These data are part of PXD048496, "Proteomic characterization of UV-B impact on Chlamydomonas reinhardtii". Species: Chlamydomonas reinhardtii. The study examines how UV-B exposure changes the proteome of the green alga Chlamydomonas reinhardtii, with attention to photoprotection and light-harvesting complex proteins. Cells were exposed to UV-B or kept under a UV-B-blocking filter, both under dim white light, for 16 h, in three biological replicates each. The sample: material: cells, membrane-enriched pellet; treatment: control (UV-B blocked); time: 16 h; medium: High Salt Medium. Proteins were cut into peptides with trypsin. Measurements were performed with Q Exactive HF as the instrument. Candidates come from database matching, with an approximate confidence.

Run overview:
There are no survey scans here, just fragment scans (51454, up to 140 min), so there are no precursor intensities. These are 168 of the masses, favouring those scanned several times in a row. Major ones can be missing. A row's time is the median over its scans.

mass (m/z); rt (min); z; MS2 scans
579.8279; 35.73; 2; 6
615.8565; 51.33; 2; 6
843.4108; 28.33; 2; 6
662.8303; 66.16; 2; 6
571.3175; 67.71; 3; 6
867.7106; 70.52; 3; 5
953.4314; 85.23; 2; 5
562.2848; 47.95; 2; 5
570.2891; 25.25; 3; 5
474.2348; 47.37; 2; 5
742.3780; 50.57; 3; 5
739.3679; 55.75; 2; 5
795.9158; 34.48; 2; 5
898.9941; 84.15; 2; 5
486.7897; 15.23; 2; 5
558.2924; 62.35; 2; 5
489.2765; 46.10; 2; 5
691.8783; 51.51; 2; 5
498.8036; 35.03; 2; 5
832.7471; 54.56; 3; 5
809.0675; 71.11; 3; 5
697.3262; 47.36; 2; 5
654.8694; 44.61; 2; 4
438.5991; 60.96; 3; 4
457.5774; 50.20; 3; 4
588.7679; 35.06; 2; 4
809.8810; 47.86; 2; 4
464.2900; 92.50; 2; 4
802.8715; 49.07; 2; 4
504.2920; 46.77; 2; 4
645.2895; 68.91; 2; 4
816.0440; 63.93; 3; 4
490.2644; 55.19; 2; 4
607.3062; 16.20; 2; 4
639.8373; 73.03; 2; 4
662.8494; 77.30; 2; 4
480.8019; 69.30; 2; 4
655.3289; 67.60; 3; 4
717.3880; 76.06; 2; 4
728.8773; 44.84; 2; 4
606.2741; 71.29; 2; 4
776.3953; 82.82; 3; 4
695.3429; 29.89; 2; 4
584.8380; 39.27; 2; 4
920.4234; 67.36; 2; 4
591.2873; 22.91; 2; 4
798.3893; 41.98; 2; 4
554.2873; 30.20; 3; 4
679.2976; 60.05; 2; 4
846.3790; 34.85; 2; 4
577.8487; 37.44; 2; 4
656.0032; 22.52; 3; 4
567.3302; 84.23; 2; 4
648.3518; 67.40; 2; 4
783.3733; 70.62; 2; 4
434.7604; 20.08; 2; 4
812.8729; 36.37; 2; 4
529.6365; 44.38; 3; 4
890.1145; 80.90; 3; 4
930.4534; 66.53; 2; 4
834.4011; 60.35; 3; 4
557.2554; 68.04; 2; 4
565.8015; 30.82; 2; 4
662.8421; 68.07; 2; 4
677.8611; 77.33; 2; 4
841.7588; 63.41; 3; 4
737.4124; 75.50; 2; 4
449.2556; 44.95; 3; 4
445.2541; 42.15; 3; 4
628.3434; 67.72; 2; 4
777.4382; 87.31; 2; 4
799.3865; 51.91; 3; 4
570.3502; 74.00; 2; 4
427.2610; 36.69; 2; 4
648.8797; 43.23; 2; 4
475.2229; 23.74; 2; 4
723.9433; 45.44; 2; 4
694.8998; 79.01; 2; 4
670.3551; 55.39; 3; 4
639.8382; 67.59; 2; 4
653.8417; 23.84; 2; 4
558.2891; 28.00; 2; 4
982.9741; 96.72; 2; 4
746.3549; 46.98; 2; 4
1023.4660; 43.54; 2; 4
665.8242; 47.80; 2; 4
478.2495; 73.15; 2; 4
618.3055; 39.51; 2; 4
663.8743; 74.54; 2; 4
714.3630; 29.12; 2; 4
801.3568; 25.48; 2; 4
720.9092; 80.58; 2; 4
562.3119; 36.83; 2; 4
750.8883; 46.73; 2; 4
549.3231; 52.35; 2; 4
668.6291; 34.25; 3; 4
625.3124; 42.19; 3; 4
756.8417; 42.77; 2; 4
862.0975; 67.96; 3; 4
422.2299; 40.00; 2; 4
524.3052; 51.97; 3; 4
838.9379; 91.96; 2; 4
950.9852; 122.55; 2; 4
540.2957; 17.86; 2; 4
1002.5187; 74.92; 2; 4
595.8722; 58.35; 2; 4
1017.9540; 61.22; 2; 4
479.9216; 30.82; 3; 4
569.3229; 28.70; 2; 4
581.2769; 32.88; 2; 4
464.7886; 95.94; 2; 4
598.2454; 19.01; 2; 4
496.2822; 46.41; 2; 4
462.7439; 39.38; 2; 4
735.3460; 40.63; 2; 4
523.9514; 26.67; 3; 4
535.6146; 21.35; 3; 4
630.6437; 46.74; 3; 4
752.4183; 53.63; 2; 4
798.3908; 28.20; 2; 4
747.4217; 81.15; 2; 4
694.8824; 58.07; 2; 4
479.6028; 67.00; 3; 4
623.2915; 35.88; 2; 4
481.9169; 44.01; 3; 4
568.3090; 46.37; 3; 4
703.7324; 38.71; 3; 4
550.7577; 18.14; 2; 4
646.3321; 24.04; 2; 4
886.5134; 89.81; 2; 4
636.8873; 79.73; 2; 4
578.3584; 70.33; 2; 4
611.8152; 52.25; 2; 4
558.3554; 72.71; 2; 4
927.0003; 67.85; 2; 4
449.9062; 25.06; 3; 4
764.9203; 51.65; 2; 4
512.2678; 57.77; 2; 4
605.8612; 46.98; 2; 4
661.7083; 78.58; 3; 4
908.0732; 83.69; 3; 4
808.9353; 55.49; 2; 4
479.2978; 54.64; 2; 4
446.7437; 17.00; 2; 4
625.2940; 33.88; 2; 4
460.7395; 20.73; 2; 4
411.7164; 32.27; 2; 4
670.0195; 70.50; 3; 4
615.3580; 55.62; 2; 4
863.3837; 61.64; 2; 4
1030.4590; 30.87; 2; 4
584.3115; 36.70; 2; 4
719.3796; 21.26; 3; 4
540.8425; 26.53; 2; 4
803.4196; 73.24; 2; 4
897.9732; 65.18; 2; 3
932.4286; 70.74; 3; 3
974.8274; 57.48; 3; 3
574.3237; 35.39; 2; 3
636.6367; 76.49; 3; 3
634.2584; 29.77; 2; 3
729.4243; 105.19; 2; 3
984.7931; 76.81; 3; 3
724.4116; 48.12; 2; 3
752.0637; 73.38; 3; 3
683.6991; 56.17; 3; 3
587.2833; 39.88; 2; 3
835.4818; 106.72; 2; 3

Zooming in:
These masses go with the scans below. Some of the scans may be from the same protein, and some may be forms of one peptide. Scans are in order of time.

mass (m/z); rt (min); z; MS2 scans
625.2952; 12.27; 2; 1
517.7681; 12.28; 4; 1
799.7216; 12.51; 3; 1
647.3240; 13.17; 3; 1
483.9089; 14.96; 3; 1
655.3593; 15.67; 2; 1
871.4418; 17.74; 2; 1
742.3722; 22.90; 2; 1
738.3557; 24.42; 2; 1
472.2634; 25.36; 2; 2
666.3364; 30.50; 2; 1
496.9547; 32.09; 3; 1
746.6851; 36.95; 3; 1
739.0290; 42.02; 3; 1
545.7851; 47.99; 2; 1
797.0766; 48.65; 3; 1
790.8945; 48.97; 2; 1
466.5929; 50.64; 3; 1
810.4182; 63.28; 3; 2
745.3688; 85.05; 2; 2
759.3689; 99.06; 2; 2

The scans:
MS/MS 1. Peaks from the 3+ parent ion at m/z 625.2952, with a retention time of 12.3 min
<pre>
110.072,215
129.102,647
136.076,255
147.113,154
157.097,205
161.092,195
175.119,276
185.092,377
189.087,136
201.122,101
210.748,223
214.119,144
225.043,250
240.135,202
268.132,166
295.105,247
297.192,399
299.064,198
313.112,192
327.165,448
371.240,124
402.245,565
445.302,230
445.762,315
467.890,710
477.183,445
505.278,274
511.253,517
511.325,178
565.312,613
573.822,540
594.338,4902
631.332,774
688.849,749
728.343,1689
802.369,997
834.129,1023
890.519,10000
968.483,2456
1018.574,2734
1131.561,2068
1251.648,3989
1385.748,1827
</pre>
Likeliest peptide: TSTTNTHYSSTGAYGAVR (probable)
From: Mitogen-activated protein kinase (CHLRE_13g607300v5, A0A2K3D1L5)
Ions assigned:
<pre>
110.072,215 = H immonium
129.102,647 = ?
136.076,255 = Y immonium
147.113,154 = ?
157.097,205 = ?
161.092,195 = a2
175.119,276 = y1
185.092,377 = ?
189.087,136 = b2
201.122,101 = ?
210.748,223 = ?
214.119,144 = ?
225.043,250 = ?
240.135,202 = ?
268.132,166 = ?
295.105,247 = ?
297.192,399 = ?
299.064,198 = ?
313.112,192 = ?
327.165,448 = ?
371.240,124 = ?
402.245,565 = y4
445.302,230 = ?
445.762,315 = ?
467.890,710 = ?
477.183,445 = ?
505.278,274 = ?
511.253,517 = ?
511.325,178 = ?
565.312,613 = y5
573.822,540 = ?
594.338,4902 = ?
631.332,774 = ?
688.849,749 = ?
728.343,1689 = ?
802.369,997 = ?
834.129,1023 = ?
890.519,10000 = ?
968.483,2456 = y10
1018.574,2734 = ?
1131.561,2068 = y11
1251.648,3989 = ?
1385.748,1827 = ?
</pre>

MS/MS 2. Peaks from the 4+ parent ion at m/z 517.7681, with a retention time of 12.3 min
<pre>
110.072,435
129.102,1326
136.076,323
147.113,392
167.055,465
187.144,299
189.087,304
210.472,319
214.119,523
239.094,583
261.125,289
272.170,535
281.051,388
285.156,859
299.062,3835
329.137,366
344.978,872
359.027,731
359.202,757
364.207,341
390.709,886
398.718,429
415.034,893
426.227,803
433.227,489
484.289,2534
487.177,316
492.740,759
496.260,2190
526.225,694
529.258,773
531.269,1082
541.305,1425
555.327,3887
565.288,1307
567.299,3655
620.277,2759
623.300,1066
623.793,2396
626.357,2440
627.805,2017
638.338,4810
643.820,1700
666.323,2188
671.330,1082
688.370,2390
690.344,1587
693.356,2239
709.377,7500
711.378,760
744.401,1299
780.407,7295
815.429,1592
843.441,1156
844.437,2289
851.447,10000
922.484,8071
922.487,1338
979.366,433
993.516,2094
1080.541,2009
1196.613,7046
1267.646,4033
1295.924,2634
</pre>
Likeliest peptide: KAAAAAAATSSSSAAAAAAAHSPR (secure)
From: Uncharacterized protein (CHLRE_11g481500v5, A0A2K3D8R8)
Ions assigned:
<pre>
110.072,435 = H immonium
129.102,1326 = ?
136.076,323 = ?
147.113,392 = ?
167.055,465 = ?
187.144,299 = ?
189.087,304 = TS internal
210.472,319 = ?
214.119,523 = AAA internal
239.094,583 = ?
261.125,289 = ?
272.170,535 = y2
281.051,388 = ?
285.156,859 = AAAA internal
299.062,3835 = ?
329.137,366 = ?
344.978,872 = ?
359.027,731 = ?
359.202,757 = y3
364.207,341 = b9^2+
390.709,886 = y8^2+
398.718,429 = b10-H2O^2+
415.034,893 = ?
426.227,803 = y9^2+
433.227,489 = ?
484.289,2534 = b6
487.177,316 = ?
492.740,759 = ?
496.260,2190 = y4
526.225,694 = ?
529.258,773 = b13-H2O^2+
531.269,1082 = ?
541.305,1425 = ?
555.327,3887 = b7
565.288,1307 = b14-NH3^2+
567.299,3655 = y5
620.277,2759 = ?
623.300,1066 = ?
623.793,2396 = ?
626.357,2440 = b8
627.805,2017 = y14^2+
638.338,4810 = y6
643.820,1700 = ?
666.323,2188 = ?
671.330,1082 = y15^2+
688.370,2390 = ?
690.344,1587 = ?
693.356,2239 = ?
709.377,7500 = y7
711.378,760 = ?
744.401,1299 = ?
780.407,7295 = y8
815.429,1592 = ?
843.441,1156 = ?
844.437,2289 = ?
851.447,10000 = y9
922.484,8071 = y10
922.487,1338 = ?
979.366,433 = ?
993.516,2094 = y11
1080.541,2009 = y12
1196.613,7046 = ?
1267.646,4033 = ?
1295.924,2634 = ?
</pre>

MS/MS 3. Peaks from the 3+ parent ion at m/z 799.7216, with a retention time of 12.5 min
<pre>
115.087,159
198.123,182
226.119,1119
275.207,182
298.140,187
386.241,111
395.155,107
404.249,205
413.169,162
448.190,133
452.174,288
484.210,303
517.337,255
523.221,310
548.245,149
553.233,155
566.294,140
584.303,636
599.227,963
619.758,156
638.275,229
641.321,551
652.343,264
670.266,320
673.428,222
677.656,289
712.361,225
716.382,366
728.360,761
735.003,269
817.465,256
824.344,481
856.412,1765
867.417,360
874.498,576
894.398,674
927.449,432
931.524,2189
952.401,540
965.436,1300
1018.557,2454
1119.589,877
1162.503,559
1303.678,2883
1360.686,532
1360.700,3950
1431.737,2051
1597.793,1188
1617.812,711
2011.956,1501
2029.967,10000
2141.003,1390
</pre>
Likeliest peptide: AAPQPAEDADAGPSTSGGGSGVIEKK (secure)
From: cysteine desulfurase (CHLRE_02g146250v5, A0A2K3E3W0)
Ions assigned:
<pre>
115.087,159 = a2
198.123,182 = PQ-CO internal
226.119,1119 = PQ internal
275.207,182 = y2
298.140,187 = PAE internal
386.241,111 = y3-H2O
395.155,107 = ?
404.249,205 = y3
413.169,162 = PAED internal
448.190,133 = ?
452.174,288 = ?
484.210,303 = ?
517.337,255 = y4
523.221,310 = ?
548.245,149 = ?
553.233,155 = ?
566.294,140 = ?
584.303,636 = ?
599.227,963 = PAEDAD internal
619.758,156 = ?
638.275,229 = PQPAED internal
641.321,551 = ?
652.343,264 = y14^2+
670.266,320 = ?
673.428,222 = y6
677.656,289 = ?
712.361,225 = ?
716.382,366 = y16^2+
728.360,761 = ?
735.003,269 = ?
817.465,256 = y8
824.344,481 = ?
856.412,1765 = ?
867.417,360 = ?
874.498,576 = y9
894.398,674 = ?
927.449,432 = ?
931.524,2189 = y10
952.401,540 = ?
965.436,1300 = ?
1018.557,2454 = y11
1119.589,877 = y12
1162.503,559 = ?
1303.678,2883 = y14
1360.686,532 = ?
1360.700,3950 = y15
1431.737,2051 = y16
1597.793,1188 = ?
1617.812,711 = y18
2011.956,1501 = y22-H2O
2029.967,10000 = y22
2141.003,1390 = y23-NH3
</pre>

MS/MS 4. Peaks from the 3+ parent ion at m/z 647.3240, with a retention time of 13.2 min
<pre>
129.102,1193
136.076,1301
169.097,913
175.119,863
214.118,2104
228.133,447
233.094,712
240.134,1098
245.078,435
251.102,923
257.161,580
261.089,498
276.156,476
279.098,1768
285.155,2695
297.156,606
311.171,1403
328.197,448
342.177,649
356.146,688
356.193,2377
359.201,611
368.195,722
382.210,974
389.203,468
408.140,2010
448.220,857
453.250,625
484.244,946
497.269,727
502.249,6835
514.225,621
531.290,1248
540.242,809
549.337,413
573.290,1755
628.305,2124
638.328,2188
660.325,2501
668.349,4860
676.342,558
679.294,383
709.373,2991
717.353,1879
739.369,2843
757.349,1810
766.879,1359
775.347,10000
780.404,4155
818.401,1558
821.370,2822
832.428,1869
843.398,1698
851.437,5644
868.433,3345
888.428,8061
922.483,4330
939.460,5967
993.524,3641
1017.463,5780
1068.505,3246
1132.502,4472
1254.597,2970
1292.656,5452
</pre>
Compared with scan 2, this peptide measures about 128.09 Da lighter. The peaks in common include scan 2's y3, y6, y7, y8, y9, y10 and y11. Moved by the same mass: scan 2's b6 to 356.19 (b5 here).
Likeliest peptide: AAAAAAATSSSSAAAAAAAHSPR (secure)
From: Uncharacterized protein (CHLRE_11g481500v5, A0A2K3D8R8)
Ions assigned:
<pre>
129.102,1193 = ?
136.076,1301 = ?
169.097,913 = ?
175.119,863 = y1
214.118,2104 = b3
228.133,447 = ?
233.094,712 = ?
240.134,1098 = ?
245.078,435 = ?
251.102,923 = ?
257.161,580 = a4
261.089,498 = ?
276.156,476 = ?
279.098,1768 = ?
285.155,2695 = b4
297.156,606 = ?
311.171,1403 = ?
328.197,448 = a5
342.177,649 = y3-NH3
356.146,688 = ?
356.193,2377 = b5
359.201,611 = y3
368.195,722 = ?
382.210,974 = ?
389.203,468 = ?
408.140,2010 = ?
448.220,857 = ?
453.250,625 = ?
484.244,946 = ?
497.269,727 = y11^2+
502.249,6835 = ?
514.225,621 = ?
531.290,1248 = ?
540.242,809 = ?
549.337,413 = ?
573.290,1755 = ?
628.305,2124 = ?
638.328,2188 = y6
660.325,2501 = ?
668.349,4860 = b9-H2O
676.342,558 = ?
679.294,383 = ?
709.373,2991 = y7
717.353,1879 = ?
739.369,2843 = ?
757.349,1810 = ?
766.879,1359 = ?
775.347,10000 = ?
780.404,4155 = y8
818.401,1558 = ?
821.370,2822 = ?
832.428,1869 = ?
843.398,1698 = ?
851.437,5644 = y9
868.433,3345 = ?
888.428,8061 = ?
922.483,4330 = y10
939.460,5967 = ?
993.524,3641 = y11
1017.463,5780 = ?
1068.505,3246 = ?
1132.502,4472 = ?
1254.597,2970 = y14
1292.656,5452 = ?
</pre>

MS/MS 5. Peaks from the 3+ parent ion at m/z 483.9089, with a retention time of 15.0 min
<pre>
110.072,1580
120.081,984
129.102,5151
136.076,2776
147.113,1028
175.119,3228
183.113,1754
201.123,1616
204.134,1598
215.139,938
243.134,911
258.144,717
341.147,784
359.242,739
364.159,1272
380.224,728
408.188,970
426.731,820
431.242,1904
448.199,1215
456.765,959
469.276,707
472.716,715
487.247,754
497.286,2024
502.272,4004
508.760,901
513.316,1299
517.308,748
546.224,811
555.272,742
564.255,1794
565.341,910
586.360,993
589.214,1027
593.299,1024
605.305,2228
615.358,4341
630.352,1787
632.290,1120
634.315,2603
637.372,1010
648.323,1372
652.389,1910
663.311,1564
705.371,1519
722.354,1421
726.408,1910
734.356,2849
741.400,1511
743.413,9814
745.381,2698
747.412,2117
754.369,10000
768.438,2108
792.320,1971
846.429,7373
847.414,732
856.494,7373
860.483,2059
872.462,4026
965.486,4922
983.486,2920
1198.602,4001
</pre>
Likeliest peptide: GVYFHTDGAQAVGK (probable)
From: cysteine desulfurase (CHLRE_02g146250v5, A0A2K3E3W0)
Ions assigned:
<pre>
110.072,1580 = H immonium
120.081,984 = F immonium
129.102,5151 = a2
136.076,2776 = Y immonium
147.113,1028 = y1
175.119,3228 = ?
183.113,1754 = ?
201.123,1616 = ?
204.134,1598 = y2
215.139,938 = ?
243.134,911 = ?
258.144,717 = ?
341.147,784 = ?
359.242,739 = ?
364.159,1272 = ?
380.224,728 = ?
408.188,970 = ?
426.731,820 = ?
431.242,1904 = ?
448.199,1215 = YFH internal
456.765,959 = ?
469.276,707 = ?
472.716,715 = ?
487.247,754 = ?
497.286,2024 = ?
502.272,4004 = ?
508.760,901 = ?
513.316,1299 = ?
517.308,748 = ?
546.224,811 = ?
555.272,742 = ?
564.255,1794 = ?
565.341,910 = ?
586.360,993 = ?
589.214,1027 = ?
593.299,1024 = ?
605.305,2228 = ?
615.358,4341 = ?
630.352,1787 = y7
632.290,1120 = ?
634.315,2603 = ?
637.372,1010 = ?
648.323,1372 = ?
652.389,1910 = ?
663.311,1564 = ?
705.371,1519 = ?
722.354,1421 = ?
726.408,1910 = ?
734.356,2849 = ?
741.400,1511 = ?
743.413,9814 = ?
745.381,2698 = y8
747.412,2117 = ?
754.369,10000 = ?
768.438,2108 = ?
792.320,1971 = ?
846.429,7373 = y9
847.414,732 = ?
856.494,7373 = ?
860.483,2059 = ?
872.462,4026 = ?
965.486,4922 = y10-H2O
983.486,2920 = y10
1198.602,4001 = ?
</pre>

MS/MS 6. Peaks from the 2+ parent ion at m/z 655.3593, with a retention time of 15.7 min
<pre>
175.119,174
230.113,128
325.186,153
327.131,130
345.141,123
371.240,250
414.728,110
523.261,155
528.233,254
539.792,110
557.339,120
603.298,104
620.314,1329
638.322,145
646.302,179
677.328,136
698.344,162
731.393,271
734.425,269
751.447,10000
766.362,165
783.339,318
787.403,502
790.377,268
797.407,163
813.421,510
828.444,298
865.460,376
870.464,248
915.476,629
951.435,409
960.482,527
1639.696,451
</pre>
Likeliest peptide: LTQTDPPSVPVR (probable)
From: Methionine aminopeptidase 2 (CHLRE_16g652100v5, A8J9E6)
Ions assigned:
<pre>
175.119,174 = y1
230.113,128 = TQ internal
325.186,153 = b3-H2O
327.131,130 = QTD-H2O internal
345.141,123 = QTD internal
371.240,250 = y3
414.728,110 = ?
523.261,155 = ?
528.233,254 = ?
539.792,110 = ?
557.339,120 = y5
603.298,104 = ?
620.314,1329 = ?
638.322,145 = b6-H2O
646.302,179 = ?
677.328,136 = ?
698.344,162 = ?
731.393,271 = ?
734.425,269 = y7-NH3
751.447,10000 = y7
766.362,165 = ?
783.339,318 = ?
787.403,502 = ?
790.377,268 = ?
797.407,163 = ?
813.421,510 = ?
828.444,298 = ?
865.460,376 = ?
870.464,248 = ?
915.476,629 = ?
951.435,409 = ?
960.482,527 = ?
1639.696,451 = ?
</pre>
Apparently also in the isolation window: MKEHEGAPAVSPAELEAAK, charge 3, m/z 655.66; its peaks: y7 731.39, y8 828.44, y9 915.48, b9 951.44

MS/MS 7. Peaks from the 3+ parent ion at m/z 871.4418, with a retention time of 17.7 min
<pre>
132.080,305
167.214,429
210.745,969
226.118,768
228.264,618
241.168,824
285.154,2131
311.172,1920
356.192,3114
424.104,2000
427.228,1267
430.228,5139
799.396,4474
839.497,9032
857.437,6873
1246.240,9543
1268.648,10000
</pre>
Likeliest peptide: AAAAAAAGGSAGAPSATGTSAAMPALKPGEK picked at isotope +1 (uncertain)
From: Methionine aminopeptidase 2 (CHLRE_16g652100v5, A8J9E6), if the peptide is right
Ions assigned:
<pre>
132.080,305 = ?
167.214,429 = ?
210.745,969 = ?
226.118,768 = GAP internal
228.264,618 = ?
241.168,824 = ?
285.154,2131 = b4
311.172,1920 = ?
356.192,3114 = b5
424.104,2000 = ?
427.228,1267 = b6
430.228,5139 = y4
799.396,4474 = ?
839.497,9032 = y8
857.437,6873 = y18^2+
1246.240,9543 = ?
1268.648,10000 = ?
</pre>

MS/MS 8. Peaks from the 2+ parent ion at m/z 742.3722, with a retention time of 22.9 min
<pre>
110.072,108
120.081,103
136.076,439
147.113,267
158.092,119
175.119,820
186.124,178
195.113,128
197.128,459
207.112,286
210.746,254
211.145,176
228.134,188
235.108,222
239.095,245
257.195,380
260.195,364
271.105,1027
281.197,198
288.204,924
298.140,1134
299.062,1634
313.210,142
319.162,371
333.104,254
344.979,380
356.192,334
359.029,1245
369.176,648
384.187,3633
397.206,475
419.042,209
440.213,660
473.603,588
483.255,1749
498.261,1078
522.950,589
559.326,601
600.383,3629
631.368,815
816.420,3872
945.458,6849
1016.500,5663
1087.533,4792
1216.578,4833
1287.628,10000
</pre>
Likeliest peptide: VPAEAAEAGEEALAR (secure)
From: Ribosome biogenesis protein BOP1 homolog (CHLRE_10g417950v5, A0A2K3D8Y8)
Ions assigned:
<pre>
110.072,108 = ?
120.081,103 = ?
136.076,439 = ?
147.113,267 = ?
158.092,119 = y1-NH3
175.119,820 = y1
186.124,178 = ?
195.113,128 = ?
197.128,459 = b2
207.112,286 = ?
210.746,254 = ?
211.145,176 = ?
228.134,188 = ?
235.108,222 = ?
239.095,245 = ?
257.195,380 = ?
260.195,364 = ?
271.105,1027 = ?
281.197,198 = ?
288.204,924 = ?
298.140,1134 = PAE internal
299.062,1634 = ?
313.210,142 = ?
319.162,371 = ?
333.104,254 = ?
344.979,380 = ?
356.192,334 = ?
359.029,1245 = ?
369.176,648 = PAEA internal
384.187,3633 = ?
397.206,475 = b4
419.042,209 = ?
440.213,660 = PAEAA internal
473.603,588 = ?
483.255,1749 = ?
498.261,1078 = ?
522.950,589 = ?
559.326,601 = y5
600.383,3629 = ?
631.368,815 = ?
816.420,3872 = y8
945.458,6849 = y9
1016.500,5663 = y10
1087.533,4792 = y11
1216.578,4833 = y12
1287.628,10000 = y13
</pre>

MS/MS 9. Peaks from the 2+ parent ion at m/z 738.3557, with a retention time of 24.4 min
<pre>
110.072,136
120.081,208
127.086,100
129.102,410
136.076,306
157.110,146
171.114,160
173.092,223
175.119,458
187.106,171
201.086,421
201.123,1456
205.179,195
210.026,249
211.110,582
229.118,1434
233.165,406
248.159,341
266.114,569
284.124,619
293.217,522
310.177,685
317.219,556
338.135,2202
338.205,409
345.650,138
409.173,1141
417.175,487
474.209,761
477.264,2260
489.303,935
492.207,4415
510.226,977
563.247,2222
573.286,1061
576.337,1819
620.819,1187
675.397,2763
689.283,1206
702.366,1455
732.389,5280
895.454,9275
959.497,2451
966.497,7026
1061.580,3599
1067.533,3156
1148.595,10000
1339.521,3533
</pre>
Likeliest peptide: [-17.0265]-QPEATAYGGEATGIK (secure)
From: Sas10 C-terminal domain-containing protein (CHLRE_09g394399v5, A0A2K3DEF5)
Ions assigned:
<pre>
110.072,136 = ?
120.081,208 = ?
127.086,100 = ?
129.102,410 = y1-H2O
136.076,306 = Y immonium
157.110,146 = ?
171.114,160 = GI internal
173.092,223 = AT internal
175.119,458 = ?
187.106,171 = ?
201.086,421 = EA internal
201.123,1456 = ?
205.179,195 = ?
210.026,249 = ?
211.110,582 = ?
229.118,1434 = ?
233.165,406 = ?
248.159,341 = ?
266.114,569 = ?
284.124,619 = ?
293.217,522 = ?
310.177,685 = ?
317.219,556 = y3
338.135,2202 = b3
338.205,409 = ?
345.650,138 = ?
409.173,1141 = b4
417.175,487 = ?
474.209,761 = ?
477.264,2260 = ?
489.303,935 = y5
492.207,4415 = b5-H2O
510.226,977 = b5
563.247,2222 = b6-H2O
573.286,1061 = ?
576.337,1819 = ?
620.819,1187 = ?
675.397,2763 = ?
689.283,1206 = ?
702.366,1455 = ?
732.389,5280 = y8
895.454,9275 = y9
959.497,2451 = ?
966.497,7026 = y10
1061.580,3599 = ?
1067.533,3156 = y11
1148.595,10000 = ?
1339.521,3533 = ?
</pre>

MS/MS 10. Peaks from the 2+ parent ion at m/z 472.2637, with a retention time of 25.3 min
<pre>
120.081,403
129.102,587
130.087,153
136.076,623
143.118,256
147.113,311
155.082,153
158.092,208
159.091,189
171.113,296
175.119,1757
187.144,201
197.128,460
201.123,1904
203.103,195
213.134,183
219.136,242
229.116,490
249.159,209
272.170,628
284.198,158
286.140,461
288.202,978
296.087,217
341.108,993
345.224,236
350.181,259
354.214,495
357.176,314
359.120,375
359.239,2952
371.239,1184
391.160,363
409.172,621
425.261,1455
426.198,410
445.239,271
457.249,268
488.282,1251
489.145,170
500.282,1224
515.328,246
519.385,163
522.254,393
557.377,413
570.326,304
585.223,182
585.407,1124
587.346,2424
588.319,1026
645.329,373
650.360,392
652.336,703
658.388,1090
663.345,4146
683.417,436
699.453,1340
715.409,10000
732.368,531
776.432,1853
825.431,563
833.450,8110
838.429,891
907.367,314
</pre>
Likeliest peptide: DLGAVELAR (secure)
From: Uncharacterized protein (CHLRE_11g481500v5, A0A2K3D8R8)
Ions assigned:
<pre>
120.081,403 = ?
129.102,587 = ?
130.087,153 = ?
136.076,623 = ?
143.118,256 = ?
147.113,311 = ?
155.082,153 = ?
158.092,208 = y1-NH3
159.091,189 = ?
171.113,296 = ?
175.119,1757 = y1
187.144,201 = ?
197.128,460 = ?
201.123,1904 = a2
203.103,195 = ?
213.134,183 = ?
219.136,242 = ?
229.116,490 = b2
249.159,209 = ?
272.170,628 = ?
284.198,158 = ?
286.140,461 = b3
288.202,978 = ?
296.087,217 = ?
341.108,993 = ?
345.224,236 = ?
350.181,259 = ?
354.214,495 = ?
357.176,314 = b4
359.120,375 = ?
359.239,2952 = y3
371.239,1184 = ?
391.160,363 = ?
409.172,621 = ?
425.261,1455 = ?
426.198,410 = ?
445.239,271 = ?
457.249,268 = ?
488.282,1251 = y4
489.145,170 = ?
500.282,1224 = ?
515.328,246 = ?
519.385,163 = ?
522.254,393 = ?
557.377,413 = ?
570.326,304 = y5-NH3
585.223,182 = ?
585.407,1124 = ?
587.346,2424 = y5
588.319,1026 = ?
645.329,373 = ?
650.360,392 = ?
652.336,703 = ?
658.388,1090 = y6
663.345,4146 = ?
683.417,436 = ?
699.453,1340 = ?
715.409,10000 = y7
732.368,531 = ?
776.432,1853 = ?
825.431,563 = ?
833.450,8110 = ?
838.429,891 = ?
907.367,314 = ?
</pre>

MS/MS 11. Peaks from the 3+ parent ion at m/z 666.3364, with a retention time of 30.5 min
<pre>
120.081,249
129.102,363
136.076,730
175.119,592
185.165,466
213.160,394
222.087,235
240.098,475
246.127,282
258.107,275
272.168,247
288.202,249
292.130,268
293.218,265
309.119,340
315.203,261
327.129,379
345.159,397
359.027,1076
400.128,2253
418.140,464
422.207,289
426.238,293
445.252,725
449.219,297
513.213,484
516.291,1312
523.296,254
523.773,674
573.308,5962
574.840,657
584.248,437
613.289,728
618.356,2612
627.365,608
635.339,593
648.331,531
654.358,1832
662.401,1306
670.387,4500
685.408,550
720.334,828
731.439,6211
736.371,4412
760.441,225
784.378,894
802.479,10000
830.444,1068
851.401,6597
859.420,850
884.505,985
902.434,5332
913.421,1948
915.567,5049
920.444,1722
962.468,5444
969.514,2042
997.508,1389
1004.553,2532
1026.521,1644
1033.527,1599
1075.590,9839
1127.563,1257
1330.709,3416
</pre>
Likeliest peptide: SSSSNKEVTLLDYGAGNVR (probable)
From: Uncharacterized protein (CHLRE_11g481500v5, A0A2K3D8R8)
Ions assigned:
<pre>
120.081,249 = ?
129.102,363 = ?
136.076,730 = Y immonium
175.119,592 = y1
185.165,466 = ?
213.160,394 = ?
222.087,235 = ?
240.098,475 = ?
246.127,282 = ?
258.107,275 = ?
272.168,247 = ?
288.202,249 = ?
292.130,268 = YGA internal
293.218,265 = ?
309.119,340 = ?
315.203,261 = ?
327.129,379 = ?
345.159,397 = ?
359.027,1076 = ?
400.128,2253 = ?
418.140,464 = ?
422.207,289 = ?
426.238,293 = ?
445.252,725 = y4
449.219,297 = ?
513.213,484 = ?
516.291,1312 = y5
523.296,254 = ?
523.773,674 = ?
573.308,5962 = y6
574.840,657 = ?
584.248,437 = ?
613.289,728 = ?
618.356,2612 = ?
627.365,608 = ?
635.339,593 = ?
648.331,531 = ?
654.358,1832 = ?
662.401,1306 = ?
670.387,4500 = ?
685.408,550 = ?
720.334,828 = ?
731.439,6211 = ?
736.371,4412 = y7
760.441,225 = ?
784.378,894 = ?
802.479,10000 = ?
830.444,1068 = ?
851.401,6597 = y8
859.420,850 = ?
884.505,985 = ?
902.434,5332 = b9-H2O
913.421,1948 = ?
915.567,5049 = ?
920.444,1722 = b9
962.468,5444 = ?
969.514,2042 = ?
997.508,1389 = ?
1004.553,2532 = ?
1026.521,1644 = ?
1033.527,1599 = b10
1075.590,9839 = ?
1127.563,1257 = ?
1330.709,3416 = ?
</pre>

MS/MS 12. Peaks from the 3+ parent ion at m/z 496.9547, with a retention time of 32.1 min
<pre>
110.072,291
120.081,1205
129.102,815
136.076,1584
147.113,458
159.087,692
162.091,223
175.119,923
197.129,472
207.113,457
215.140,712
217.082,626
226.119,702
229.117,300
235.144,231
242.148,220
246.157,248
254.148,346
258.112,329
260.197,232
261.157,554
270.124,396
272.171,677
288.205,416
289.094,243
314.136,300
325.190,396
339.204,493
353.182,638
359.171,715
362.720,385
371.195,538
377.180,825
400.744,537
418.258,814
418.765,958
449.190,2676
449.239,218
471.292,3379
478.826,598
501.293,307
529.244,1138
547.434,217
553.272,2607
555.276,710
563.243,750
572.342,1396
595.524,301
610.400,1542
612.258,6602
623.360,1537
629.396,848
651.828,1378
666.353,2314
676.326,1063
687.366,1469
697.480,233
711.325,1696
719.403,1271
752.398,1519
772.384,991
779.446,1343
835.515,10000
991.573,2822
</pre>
Likeliest peptide: SPEQLVPQLPKPR (secure)
From: Ribosome biogenesis protein BOP1 homolog (CHLRE_10g417950v5, A0A2K3D8Y8)
Ions assigned:
<pre>
110.072,291 = ?
120.081,1205 = ?
129.102,815 = ?
136.076,1584 = ?
147.113,458 = ?
159.087,692 = ?
162.091,223 = ?
175.119,923 = y1
197.129,472 = ?
207.113,457 = ?
215.140,712 = ?
217.082,626 = ?
226.119,702 = ?
229.117,300 = ?
235.144,231 = ?
242.148,220 = ?
246.157,248 = ?
254.148,346 = ?
258.112,329 = ?
260.197,232 = ?
261.157,554 = ?
270.124,396 = ?
272.171,677 = y2
288.205,416 = ?
289.094,243 = ?
314.136,300 = b3
325.190,396 = ?
339.204,493 = PQL internal
353.182,638 = EQL-H2O internal
359.171,715 = ?
362.720,385 = ?
371.195,538 = EQL internal
377.180,825 = ?
400.744,537 = ?
418.258,814 = y7^2+
418.765,958 = ?
449.190,2676 = ?
449.239,218 = ?
471.292,3379 = ?
478.826,598 = ?
501.293,307 = ?
529.244,1138 = ?
547.434,217 = ?
553.272,2607 = ?
555.276,710 = b5
563.243,750 = ?
572.342,1396 = ?
595.524,301 = ?
610.400,1542 = y5
612.258,6602 = ?
623.360,1537 = ?
629.396,848 = ?
651.828,1378 = ?
666.353,2314 = ?
676.326,1063 = ?
687.366,1469 = ?
697.480,233 = ?
711.325,1696 = ?
719.403,1271 = ?
752.398,1519 = ?
772.384,991 = ?
779.446,1343 = ?
835.515,10000 = y7
991.573,2822 = ?
</pre>

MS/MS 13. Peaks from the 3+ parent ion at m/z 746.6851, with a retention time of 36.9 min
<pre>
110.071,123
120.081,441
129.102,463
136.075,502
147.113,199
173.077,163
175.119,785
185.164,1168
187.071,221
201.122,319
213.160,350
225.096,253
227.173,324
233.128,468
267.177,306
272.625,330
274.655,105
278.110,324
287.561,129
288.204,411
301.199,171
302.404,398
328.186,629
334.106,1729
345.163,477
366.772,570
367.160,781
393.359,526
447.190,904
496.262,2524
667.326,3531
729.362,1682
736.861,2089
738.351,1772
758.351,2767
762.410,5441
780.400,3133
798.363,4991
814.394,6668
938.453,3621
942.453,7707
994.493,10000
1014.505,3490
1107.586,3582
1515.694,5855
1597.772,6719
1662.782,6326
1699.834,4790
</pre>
Likeliest peptide: VIDAM[+15.9949]LPYM[+15.9949]TEQFGNPHSR (probable)
From: cysteine desulfurase (CHLRE_02g146250v5, A0A2K3E3W0)
Ions assigned:
<pre>
110.071,123 = H immonium
120.081,441 = F immonium
129.102,463 = ?
136.075,502 = Y immonium
147.113,199 = ?
173.077,163 = ?
175.119,785 = y1
185.164,1168 = a2
187.071,221 = ?
201.122,319 = ?
213.160,350 = b2
225.096,253 = ?
227.173,324 = ?
233.128,468 = ?
267.177,306 = ?
272.625,330 = ?
274.655,105 = ?
278.110,324 = ?
287.561,129 = ?
288.204,411 = ?
301.199,171 = ?
302.404,398 = ?
328.186,629 = b3
334.106,1729 = DAM[+15.9949] internal
345.163,477 = ?
366.772,570 = ?
367.160,781 = ?
393.359,526 = ?
447.190,904 = IDAM[+15.9949] internal
496.262,2524 = y4
667.326,3531 = y6
729.362,1682 = ?
736.861,2089 = ?
738.351,1772 = ?
758.351,2767 = ?
762.410,5441 = ?
780.400,3133 = ?
798.363,4991 = ?
814.394,6668 = y7
938.453,3621 = ?
942.453,7707 = y8
994.493,10000 = ?
1014.505,3490 = ?
1107.586,3582 = ?
1515.694,5855 = y13-CH4SO
1597.772,6719 = ?
1662.782,6326 = ?
1699.834,4790 = ?
</pre>

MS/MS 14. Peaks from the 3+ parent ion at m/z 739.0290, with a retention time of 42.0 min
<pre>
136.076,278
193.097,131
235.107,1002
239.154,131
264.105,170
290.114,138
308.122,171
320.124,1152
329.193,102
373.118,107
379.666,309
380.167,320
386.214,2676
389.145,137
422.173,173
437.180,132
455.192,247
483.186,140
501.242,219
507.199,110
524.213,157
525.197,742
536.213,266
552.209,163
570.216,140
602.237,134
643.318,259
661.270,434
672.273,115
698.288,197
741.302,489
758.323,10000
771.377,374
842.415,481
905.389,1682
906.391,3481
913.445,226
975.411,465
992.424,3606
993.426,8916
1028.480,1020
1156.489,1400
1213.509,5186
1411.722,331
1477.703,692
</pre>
Likeliest peptide: SGADKVSIGSDAVDAAQAYYAR (uncertain)
From: Uncharacterized protein (CHLRE_11g481500v5, A0A2K3D8R8), if the peptide is right
Ions assigned:
<pre>
136.076,278 = Y immonium
193.097,131 = ?
235.107,1002 = ?
239.154,131 = ?
264.105,170 = ?
290.114,138 = ?
308.122,171 = ?
320.124,1152 = ?
329.193,102 = ?
373.118,107 = ?
379.666,309 = ?
380.167,320 = ?
386.214,2676 = ?
389.145,137 = ?
422.173,173 = ?
437.180,132 = ?
455.192,247 = ?
483.186,140 = ?
501.242,219 = ?
507.199,110 = ?
524.213,157 = ?
525.197,742 = ?
536.213,266 = ?
552.209,163 = ?
570.216,140 = ?
602.237,134 = ?
643.318,259 = y5
661.270,434 = ?
672.273,115 = ?
698.288,197 = ?
741.302,489 = ?
758.323,10000 = ?
771.377,374 = y6
842.415,481 = y7
905.389,1682 = ?
906.391,3481 = ?
913.445,226 = y8
975.411,465 = ?
992.424,3606 = ?
993.426,8916 = ?
1028.480,1020 = y9
1156.489,1400 = ?
1213.509,5186 = ?
1411.722,331 = ?
1477.703,692 = ?
</pre>
Apparently also in the isolation window: DFGYSFPC[+57.0215]DGPGR, charge 2, m/z 737.81; its peaks: b3 320.12, y3 329.19, y4 386.21, b4 483.19, y5 501.24, b5 570.22, y6 661.27, y7 758.32, y8 905.39, y9 992.42

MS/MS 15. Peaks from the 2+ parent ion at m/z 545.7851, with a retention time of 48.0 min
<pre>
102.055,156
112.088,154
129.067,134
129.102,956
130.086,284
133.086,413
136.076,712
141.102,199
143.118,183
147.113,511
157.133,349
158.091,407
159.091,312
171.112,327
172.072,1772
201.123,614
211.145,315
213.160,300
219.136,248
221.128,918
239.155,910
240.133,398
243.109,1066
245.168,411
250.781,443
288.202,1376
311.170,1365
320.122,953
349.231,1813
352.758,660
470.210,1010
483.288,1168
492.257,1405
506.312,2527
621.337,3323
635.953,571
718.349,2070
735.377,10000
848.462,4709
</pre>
Likeliest peptide: GNALNDLFAR (secure)
From: Sas10 C-terminal domain-containing protein (CHLRE_09g394399v5, A0A2K3DEF5)
Ions assigned:
<pre>
102.055,156 = ?
112.088,154 = R-NH3 immonium
129.067,134 = ?
129.102,956 = ?
130.086,284 = ?
133.086,413 = ?
136.076,712 = ?
141.102,199 = ?
143.118,183 = ?
147.113,511 = ?
157.133,349 = ?
158.091,407 = y1-NH3
159.091,312 = ?
171.112,327 = ?
172.072,1772 = b2
201.123,614 = ?
211.145,315 = ?
213.160,300 = ?
219.136,248 = ?
221.128,918 = ?
239.155,910 = ?
240.133,398 = ?
243.109,1066 = b3
245.168,411 = ?
250.781,443 = ?
288.202,1376 = ?
311.170,1365 = y5^2+
320.122,953 = ?
349.231,1813 = ?
352.758,660 = ?
470.210,1010 = ?
483.288,1168 = ?
492.257,1405 = ?
506.312,2527 = y4
621.337,3323 = y5
635.953,571 = ?
718.349,2070 = y6-NH3
735.377,10000 = y6
848.462,4709 = y7
</pre>

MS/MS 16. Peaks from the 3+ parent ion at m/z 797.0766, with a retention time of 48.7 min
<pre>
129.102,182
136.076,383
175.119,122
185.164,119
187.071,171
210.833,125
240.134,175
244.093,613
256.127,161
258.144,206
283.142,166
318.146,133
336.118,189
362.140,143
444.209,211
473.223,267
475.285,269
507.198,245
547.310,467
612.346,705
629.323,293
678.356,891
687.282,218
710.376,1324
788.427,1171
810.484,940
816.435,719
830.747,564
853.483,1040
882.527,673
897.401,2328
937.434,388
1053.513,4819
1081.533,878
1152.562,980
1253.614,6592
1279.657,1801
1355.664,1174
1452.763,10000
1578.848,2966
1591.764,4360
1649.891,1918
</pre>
Likeliest peptide: GDYFASVAPTGNTQAVVVHQLSK (probable)
From: Ribosome biogenesis protein BOP1 homolog (CHLRE_10g417950v5, A0A2K3D8Y8)
Ions assigned:
<pre>
129.102,182 = y1-H2O
136.076,383 = Y immonium
175.119,122 = ?
185.164,119 = ?
187.071,171 = ?
210.833,125 = ?
240.134,175 = ?
244.093,613 = ?
256.127,161 = ?
258.144,206 = ?
283.142,166 = ?
318.146,133 = ?
336.118,189 = b3
362.140,143 = ?
444.209,211 = ?
473.223,267 = ?
475.285,269 = y4
507.198,245 = ?
547.310,467 = ?
612.346,705 = y5
629.323,293 = ?
678.356,891 = ?
687.282,218 = ?
710.376,1324 = ?
788.427,1171 = ?
810.484,940 = y7
816.435,719 = y16-H2O^2+
830.747,564 = ?
853.483,1040 = ?
882.527,673 = ?
897.401,2328 = ?
937.434,388 = ?
1053.513,4819 = ?
1081.533,878 = ?
1152.562,980 = ?
1253.614,6592 = ?
1279.657,1801 = ?
1355.664,1174 = ?
1452.763,10000 = ?
1578.848,2966 = y15
1591.764,4360 = ?
1649.891,1918 = y16
</pre>

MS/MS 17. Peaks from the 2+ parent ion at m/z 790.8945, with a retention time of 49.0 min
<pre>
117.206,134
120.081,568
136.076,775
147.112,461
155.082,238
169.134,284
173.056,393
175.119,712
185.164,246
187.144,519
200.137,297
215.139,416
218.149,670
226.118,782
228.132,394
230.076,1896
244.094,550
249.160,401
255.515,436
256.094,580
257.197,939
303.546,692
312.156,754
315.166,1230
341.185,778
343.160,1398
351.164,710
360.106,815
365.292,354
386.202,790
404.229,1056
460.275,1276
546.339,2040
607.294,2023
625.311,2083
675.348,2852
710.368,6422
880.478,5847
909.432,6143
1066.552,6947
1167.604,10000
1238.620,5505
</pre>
Likeliest peptide: DGGLATGEGLSYLEAK (secure)
From: Sas10 C-terminal domain-containing protein (CHLRE_09g394399v5, A0A2K3DEF5)
Ions assigned:
<pre>
117.206,134 = ?
120.081,568 = ?
136.076,775 = Y immonium
147.112,461 = y1
155.082,238 = ?
169.134,284 = ?
173.056,393 = b2
175.119,712 = ?
185.164,246 = ?
187.144,519 = ?
200.137,297 = ?
215.139,416 = ?
218.149,670 = y2
226.118,782 = ?
228.132,394 = GGL internal
230.076,1896 = b3
244.094,550 = GEG internal
249.160,401 = ?
255.515,436 = ?
256.094,580 = ?
257.197,939 = ?
303.546,692 = ?
312.156,754 = ?
315.166,1230 = a4
341.185,778 = ?
343.160,1398 = b4
351.164,710 = ?
360.106,815 = ?
365.292,354 = ?
386.202,790 = ?
404.229,1056 = ?
460.275,1276 = y4
546.339,2040 = ?
607.294,2023 = ?
625.311,2083 = ?
675.348,2852 = ?
710.368,6422 = y6
880.478,5847 = y8
909.432,6143 = ?
1066.552,6947 = y10
1167.604,10000 = ?
1238.620,5505 = y12
</pre>

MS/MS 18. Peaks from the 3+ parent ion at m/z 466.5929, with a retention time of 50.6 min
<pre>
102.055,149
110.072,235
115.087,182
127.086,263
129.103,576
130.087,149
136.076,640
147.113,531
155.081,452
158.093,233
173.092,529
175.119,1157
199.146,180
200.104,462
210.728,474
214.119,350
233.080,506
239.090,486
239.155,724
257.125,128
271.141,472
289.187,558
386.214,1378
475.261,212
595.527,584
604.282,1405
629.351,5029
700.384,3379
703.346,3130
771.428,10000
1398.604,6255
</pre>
Likeliest peptide: ATGAAAALAAGIFHR (probable)
From: Uncharacterized protein (CHLRE_11g481500v5, A0A2K3D8R8)
Ions assigned:
<pre>
102.055,149 = ?
110.072,235 = H immonium
115.087,182 = ?
127.086,263 = ?
129.103,576 = ?
130.087,149 = ?
136.076,640 = ?
147.113,531 = ?
155.081,452 = b2-H2O
158.093,233 = y1-NH3
173.092,529 = b2
175.119,1157 = y1
199.146,180 = ?
200.104,462 = GAA internal
210.728,474 = ?
214.119,350 = AAA internal
233.080,506 = ?
239.090,486 = ?
239.155,724 = ?
257.125,128 = ?
271.141,472 = GAAA internal
289.187,558 = ?
386.214,1378 = y7^2+
475.261,212 = ?
595.527,584 = ?
604.282,1405 = ?
629.351,5029 = y5
700.384,3379 = y6
703.346,3130 = ?
771.428,10000 = y7
1398.604,6255 = ?
</pre>

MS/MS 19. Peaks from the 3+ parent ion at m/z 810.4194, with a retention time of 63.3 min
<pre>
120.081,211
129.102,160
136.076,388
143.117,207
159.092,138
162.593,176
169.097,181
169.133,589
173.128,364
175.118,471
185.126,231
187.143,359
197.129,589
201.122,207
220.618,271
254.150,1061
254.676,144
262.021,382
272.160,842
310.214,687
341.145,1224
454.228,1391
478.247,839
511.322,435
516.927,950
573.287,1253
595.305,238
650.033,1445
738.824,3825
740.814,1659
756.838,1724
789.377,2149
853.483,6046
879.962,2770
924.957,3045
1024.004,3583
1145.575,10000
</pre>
Likeliest peptide: AVTIPVIASSGAGC[+57.0215]PQHFSQVFR (uncertain)
From: Uncharacterized protein (CHLRE_11g481500v5, A0A2K3D8R8), if the peptide is right
Ions assigned:
<pre>
120.081,211 = F immonium
129.102,160 = ?
136.076,388 = ?
143.117,207 = a2
159.092,138 = ?
162.593,176 = ?
169.097,181 = ?
169.133,589 = ?
173.128,364 = ?
175.118,471 = y1
185.126,231 = ?
187.143,359 = ?
197.129,589 = ?
201.122,207 = ?
220.618,271 = ?
254.150,1061 = b3-H2O
254.676,144 = ?
262.021,382 = ?
272.160,842 = b3
310.214,687 = ?
341.145,1224 = ?
454.228,1391 = ?
478.247,839 = ?
511.322,435 = ?
516.927,950 = ?
573.287,1253 = y9^2+
595.305,238 = ?
650.033,1445 = ?
738.824,3825 = ?
740.814,1659 = ?
756.838,1724 = ?
789.377,2149 = y14^2+
853.483,6046 = ?
879.962,2770 = ?
924.957,3045 = y17^2+
1024.004,3583 = ?
1145.575,10000 = y9
</pre>

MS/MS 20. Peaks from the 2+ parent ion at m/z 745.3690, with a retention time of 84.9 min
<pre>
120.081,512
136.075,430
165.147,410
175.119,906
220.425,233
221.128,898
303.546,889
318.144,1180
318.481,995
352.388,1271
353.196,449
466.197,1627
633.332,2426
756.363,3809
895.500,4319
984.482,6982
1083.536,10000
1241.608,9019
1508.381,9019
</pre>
Likeliest peptide: TFSAVEVAAEYFR (probable)
From: Uncharacterized protein (CHLRE_11g481500v5, A0A2K3D8R8)
Ions assigned:
<pre>
120.081,512 = F immonium
136.075,430 = Y immonium
165.147,410 = ?
175.119,906 = y1
220.425,233 = ?
221.128,898 = a2
303.546,889 = ?
318.144,1180 = b3-H2O
318.481,995 = ?
352.388,1271 = ?
353.196,449 = ?
466.197,1627 = ?
633.332,2426 = ?
756.363,3809 = y6
895.500,4319 = ?
984.482,6982 = y8
1083.536,10000 = y9
1241.608,9019 = y11
1508.381,9019 = ?
</pre>

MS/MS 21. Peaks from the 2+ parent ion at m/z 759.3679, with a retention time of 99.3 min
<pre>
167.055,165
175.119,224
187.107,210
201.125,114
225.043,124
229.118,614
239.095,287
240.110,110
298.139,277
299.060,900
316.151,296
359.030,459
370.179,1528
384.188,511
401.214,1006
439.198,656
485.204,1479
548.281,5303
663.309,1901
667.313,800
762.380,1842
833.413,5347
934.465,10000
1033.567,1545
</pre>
Likeliest peptide: unassigned

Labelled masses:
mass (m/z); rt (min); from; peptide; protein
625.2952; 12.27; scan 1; TSTTNTHYSSTGAYGAVR; Mitogen-activated protein kinase (A0A2K3D1L5)
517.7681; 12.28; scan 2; KAAAAAAATSSSSAAAAAAAHSPR; Uncharacterized protein (A0A2K3D8R8)
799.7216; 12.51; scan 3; AAPQPAEDADAGPSTSGGGSGVIEKK; cysteine desulfurase (A0A2K3E3W0)
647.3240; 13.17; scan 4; AAAAAAATSSSSAAAAAAAHSPR; Uncharacterized protein (A0A2K3D8R8)
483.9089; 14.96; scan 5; GVYFHTDGAQAVGK; cysteine desulfurase (A0A2K3E3W0)
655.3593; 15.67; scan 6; LTQTDPPSVPVR; Methionine aminopeptidase 2 (A8J9E6)
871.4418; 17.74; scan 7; AAAAAAAGGSAGAPSATGTSAAMPALKPGEK picked at isotope +1 (uncertain); Methionine aminopeptidase 2 (A8J9E6), if the peptide is right
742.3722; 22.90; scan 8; VPAEAAEAGEEALAR; Ribosome biogenesis protein BOP1 homolog (A0A2K3D8Y8)
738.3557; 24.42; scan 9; [-17.0265]-QPEATAYGGEATGIK; Sas10 C-terminal domain-containing protein (A0A2K3DEF5)
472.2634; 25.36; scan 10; DLGAVELAR; Uncharacterized protein (A0A2K3D8R8)
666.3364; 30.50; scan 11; SSSSNKEVTLLDYGAGNVR; Uncharacterized protein (A0A2K3D8R8)
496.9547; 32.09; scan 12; SPEQLVPQLPKPR; Ribosome biogenesis protein BOP1 homolog (A0A2K3D8Y8)
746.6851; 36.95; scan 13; VIDAM[+15.9949]LPYM[+15.9949]TEQFGNPHSR; cysteine desulfurase (A0A2K3E3W0)
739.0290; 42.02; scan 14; SGADKVSIGSDAVDAAQAYYAR (uncertain); Uncharacterized protein (A0A2K3D8R8), if the peptide is right
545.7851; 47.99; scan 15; GNALNDLFAR; Sas10 C-terminal domain-containing protein (A0A2K3DEF5)
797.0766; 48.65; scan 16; GDYFASVAPTGNTQAVVVHQLSK; Ribosome biogenesis protein BOP1 homolog (A0A2K3D8Y8)
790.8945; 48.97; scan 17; DGGLATGEGLSYLEAK; Sas10 C-terminal domain-containing protein (A0A2K3DEF5)
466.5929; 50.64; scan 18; ATGAAAALAAGIFHR; Uncharacterized protein (A0A2K3D8R8)
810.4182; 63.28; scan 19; AVTIPVIASSGAGC[+57.0215]PQHFSQVFR (uncertain); Uncharacterized protein (A0A2K3D8R8), if the peptide is right
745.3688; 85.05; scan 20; TFSAVEVAAEYFR; Uncharacterized protein (A0A2K3D8R8)
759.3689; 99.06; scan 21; unassigned; -

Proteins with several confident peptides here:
- Scans 2, 4, 10, 11, 18 and 20: 6 peptides of Uncharacterized protein (CHLRE_11g481500v5, A0A2K3D8R8). These scans cover residues 37-55, 145-168, 277-289, 382-390 and 448-462 of its 483 residues. Scans 14 and 19 may belong here too.
- Scans 3, 5 and 13: 3 peptides of cysteine desulfurase (CHLRE_02g146250v5, A0A2K3E3W0). These scans cover residues 30-55, 78-96 and 231-244 of its 464 residues.
- Scans 8, 12 and 16: 3 peptides of Ribosome biogenesis protein BOP1 homolog (CHLRE_10g417950v5, A0A2K3D8Y8). These scans cover residues 417-429, 535-549 and 592-614 of its 794 residues.
- Scans 9, 15 and 17: 3 peptides of Sas10 C-terminal domain-containing protein (CHLRE_09g394399v5, A0A2K3DEF5). These scans cover residues 295-310, 591-600 and 769-783 of its 792 residues.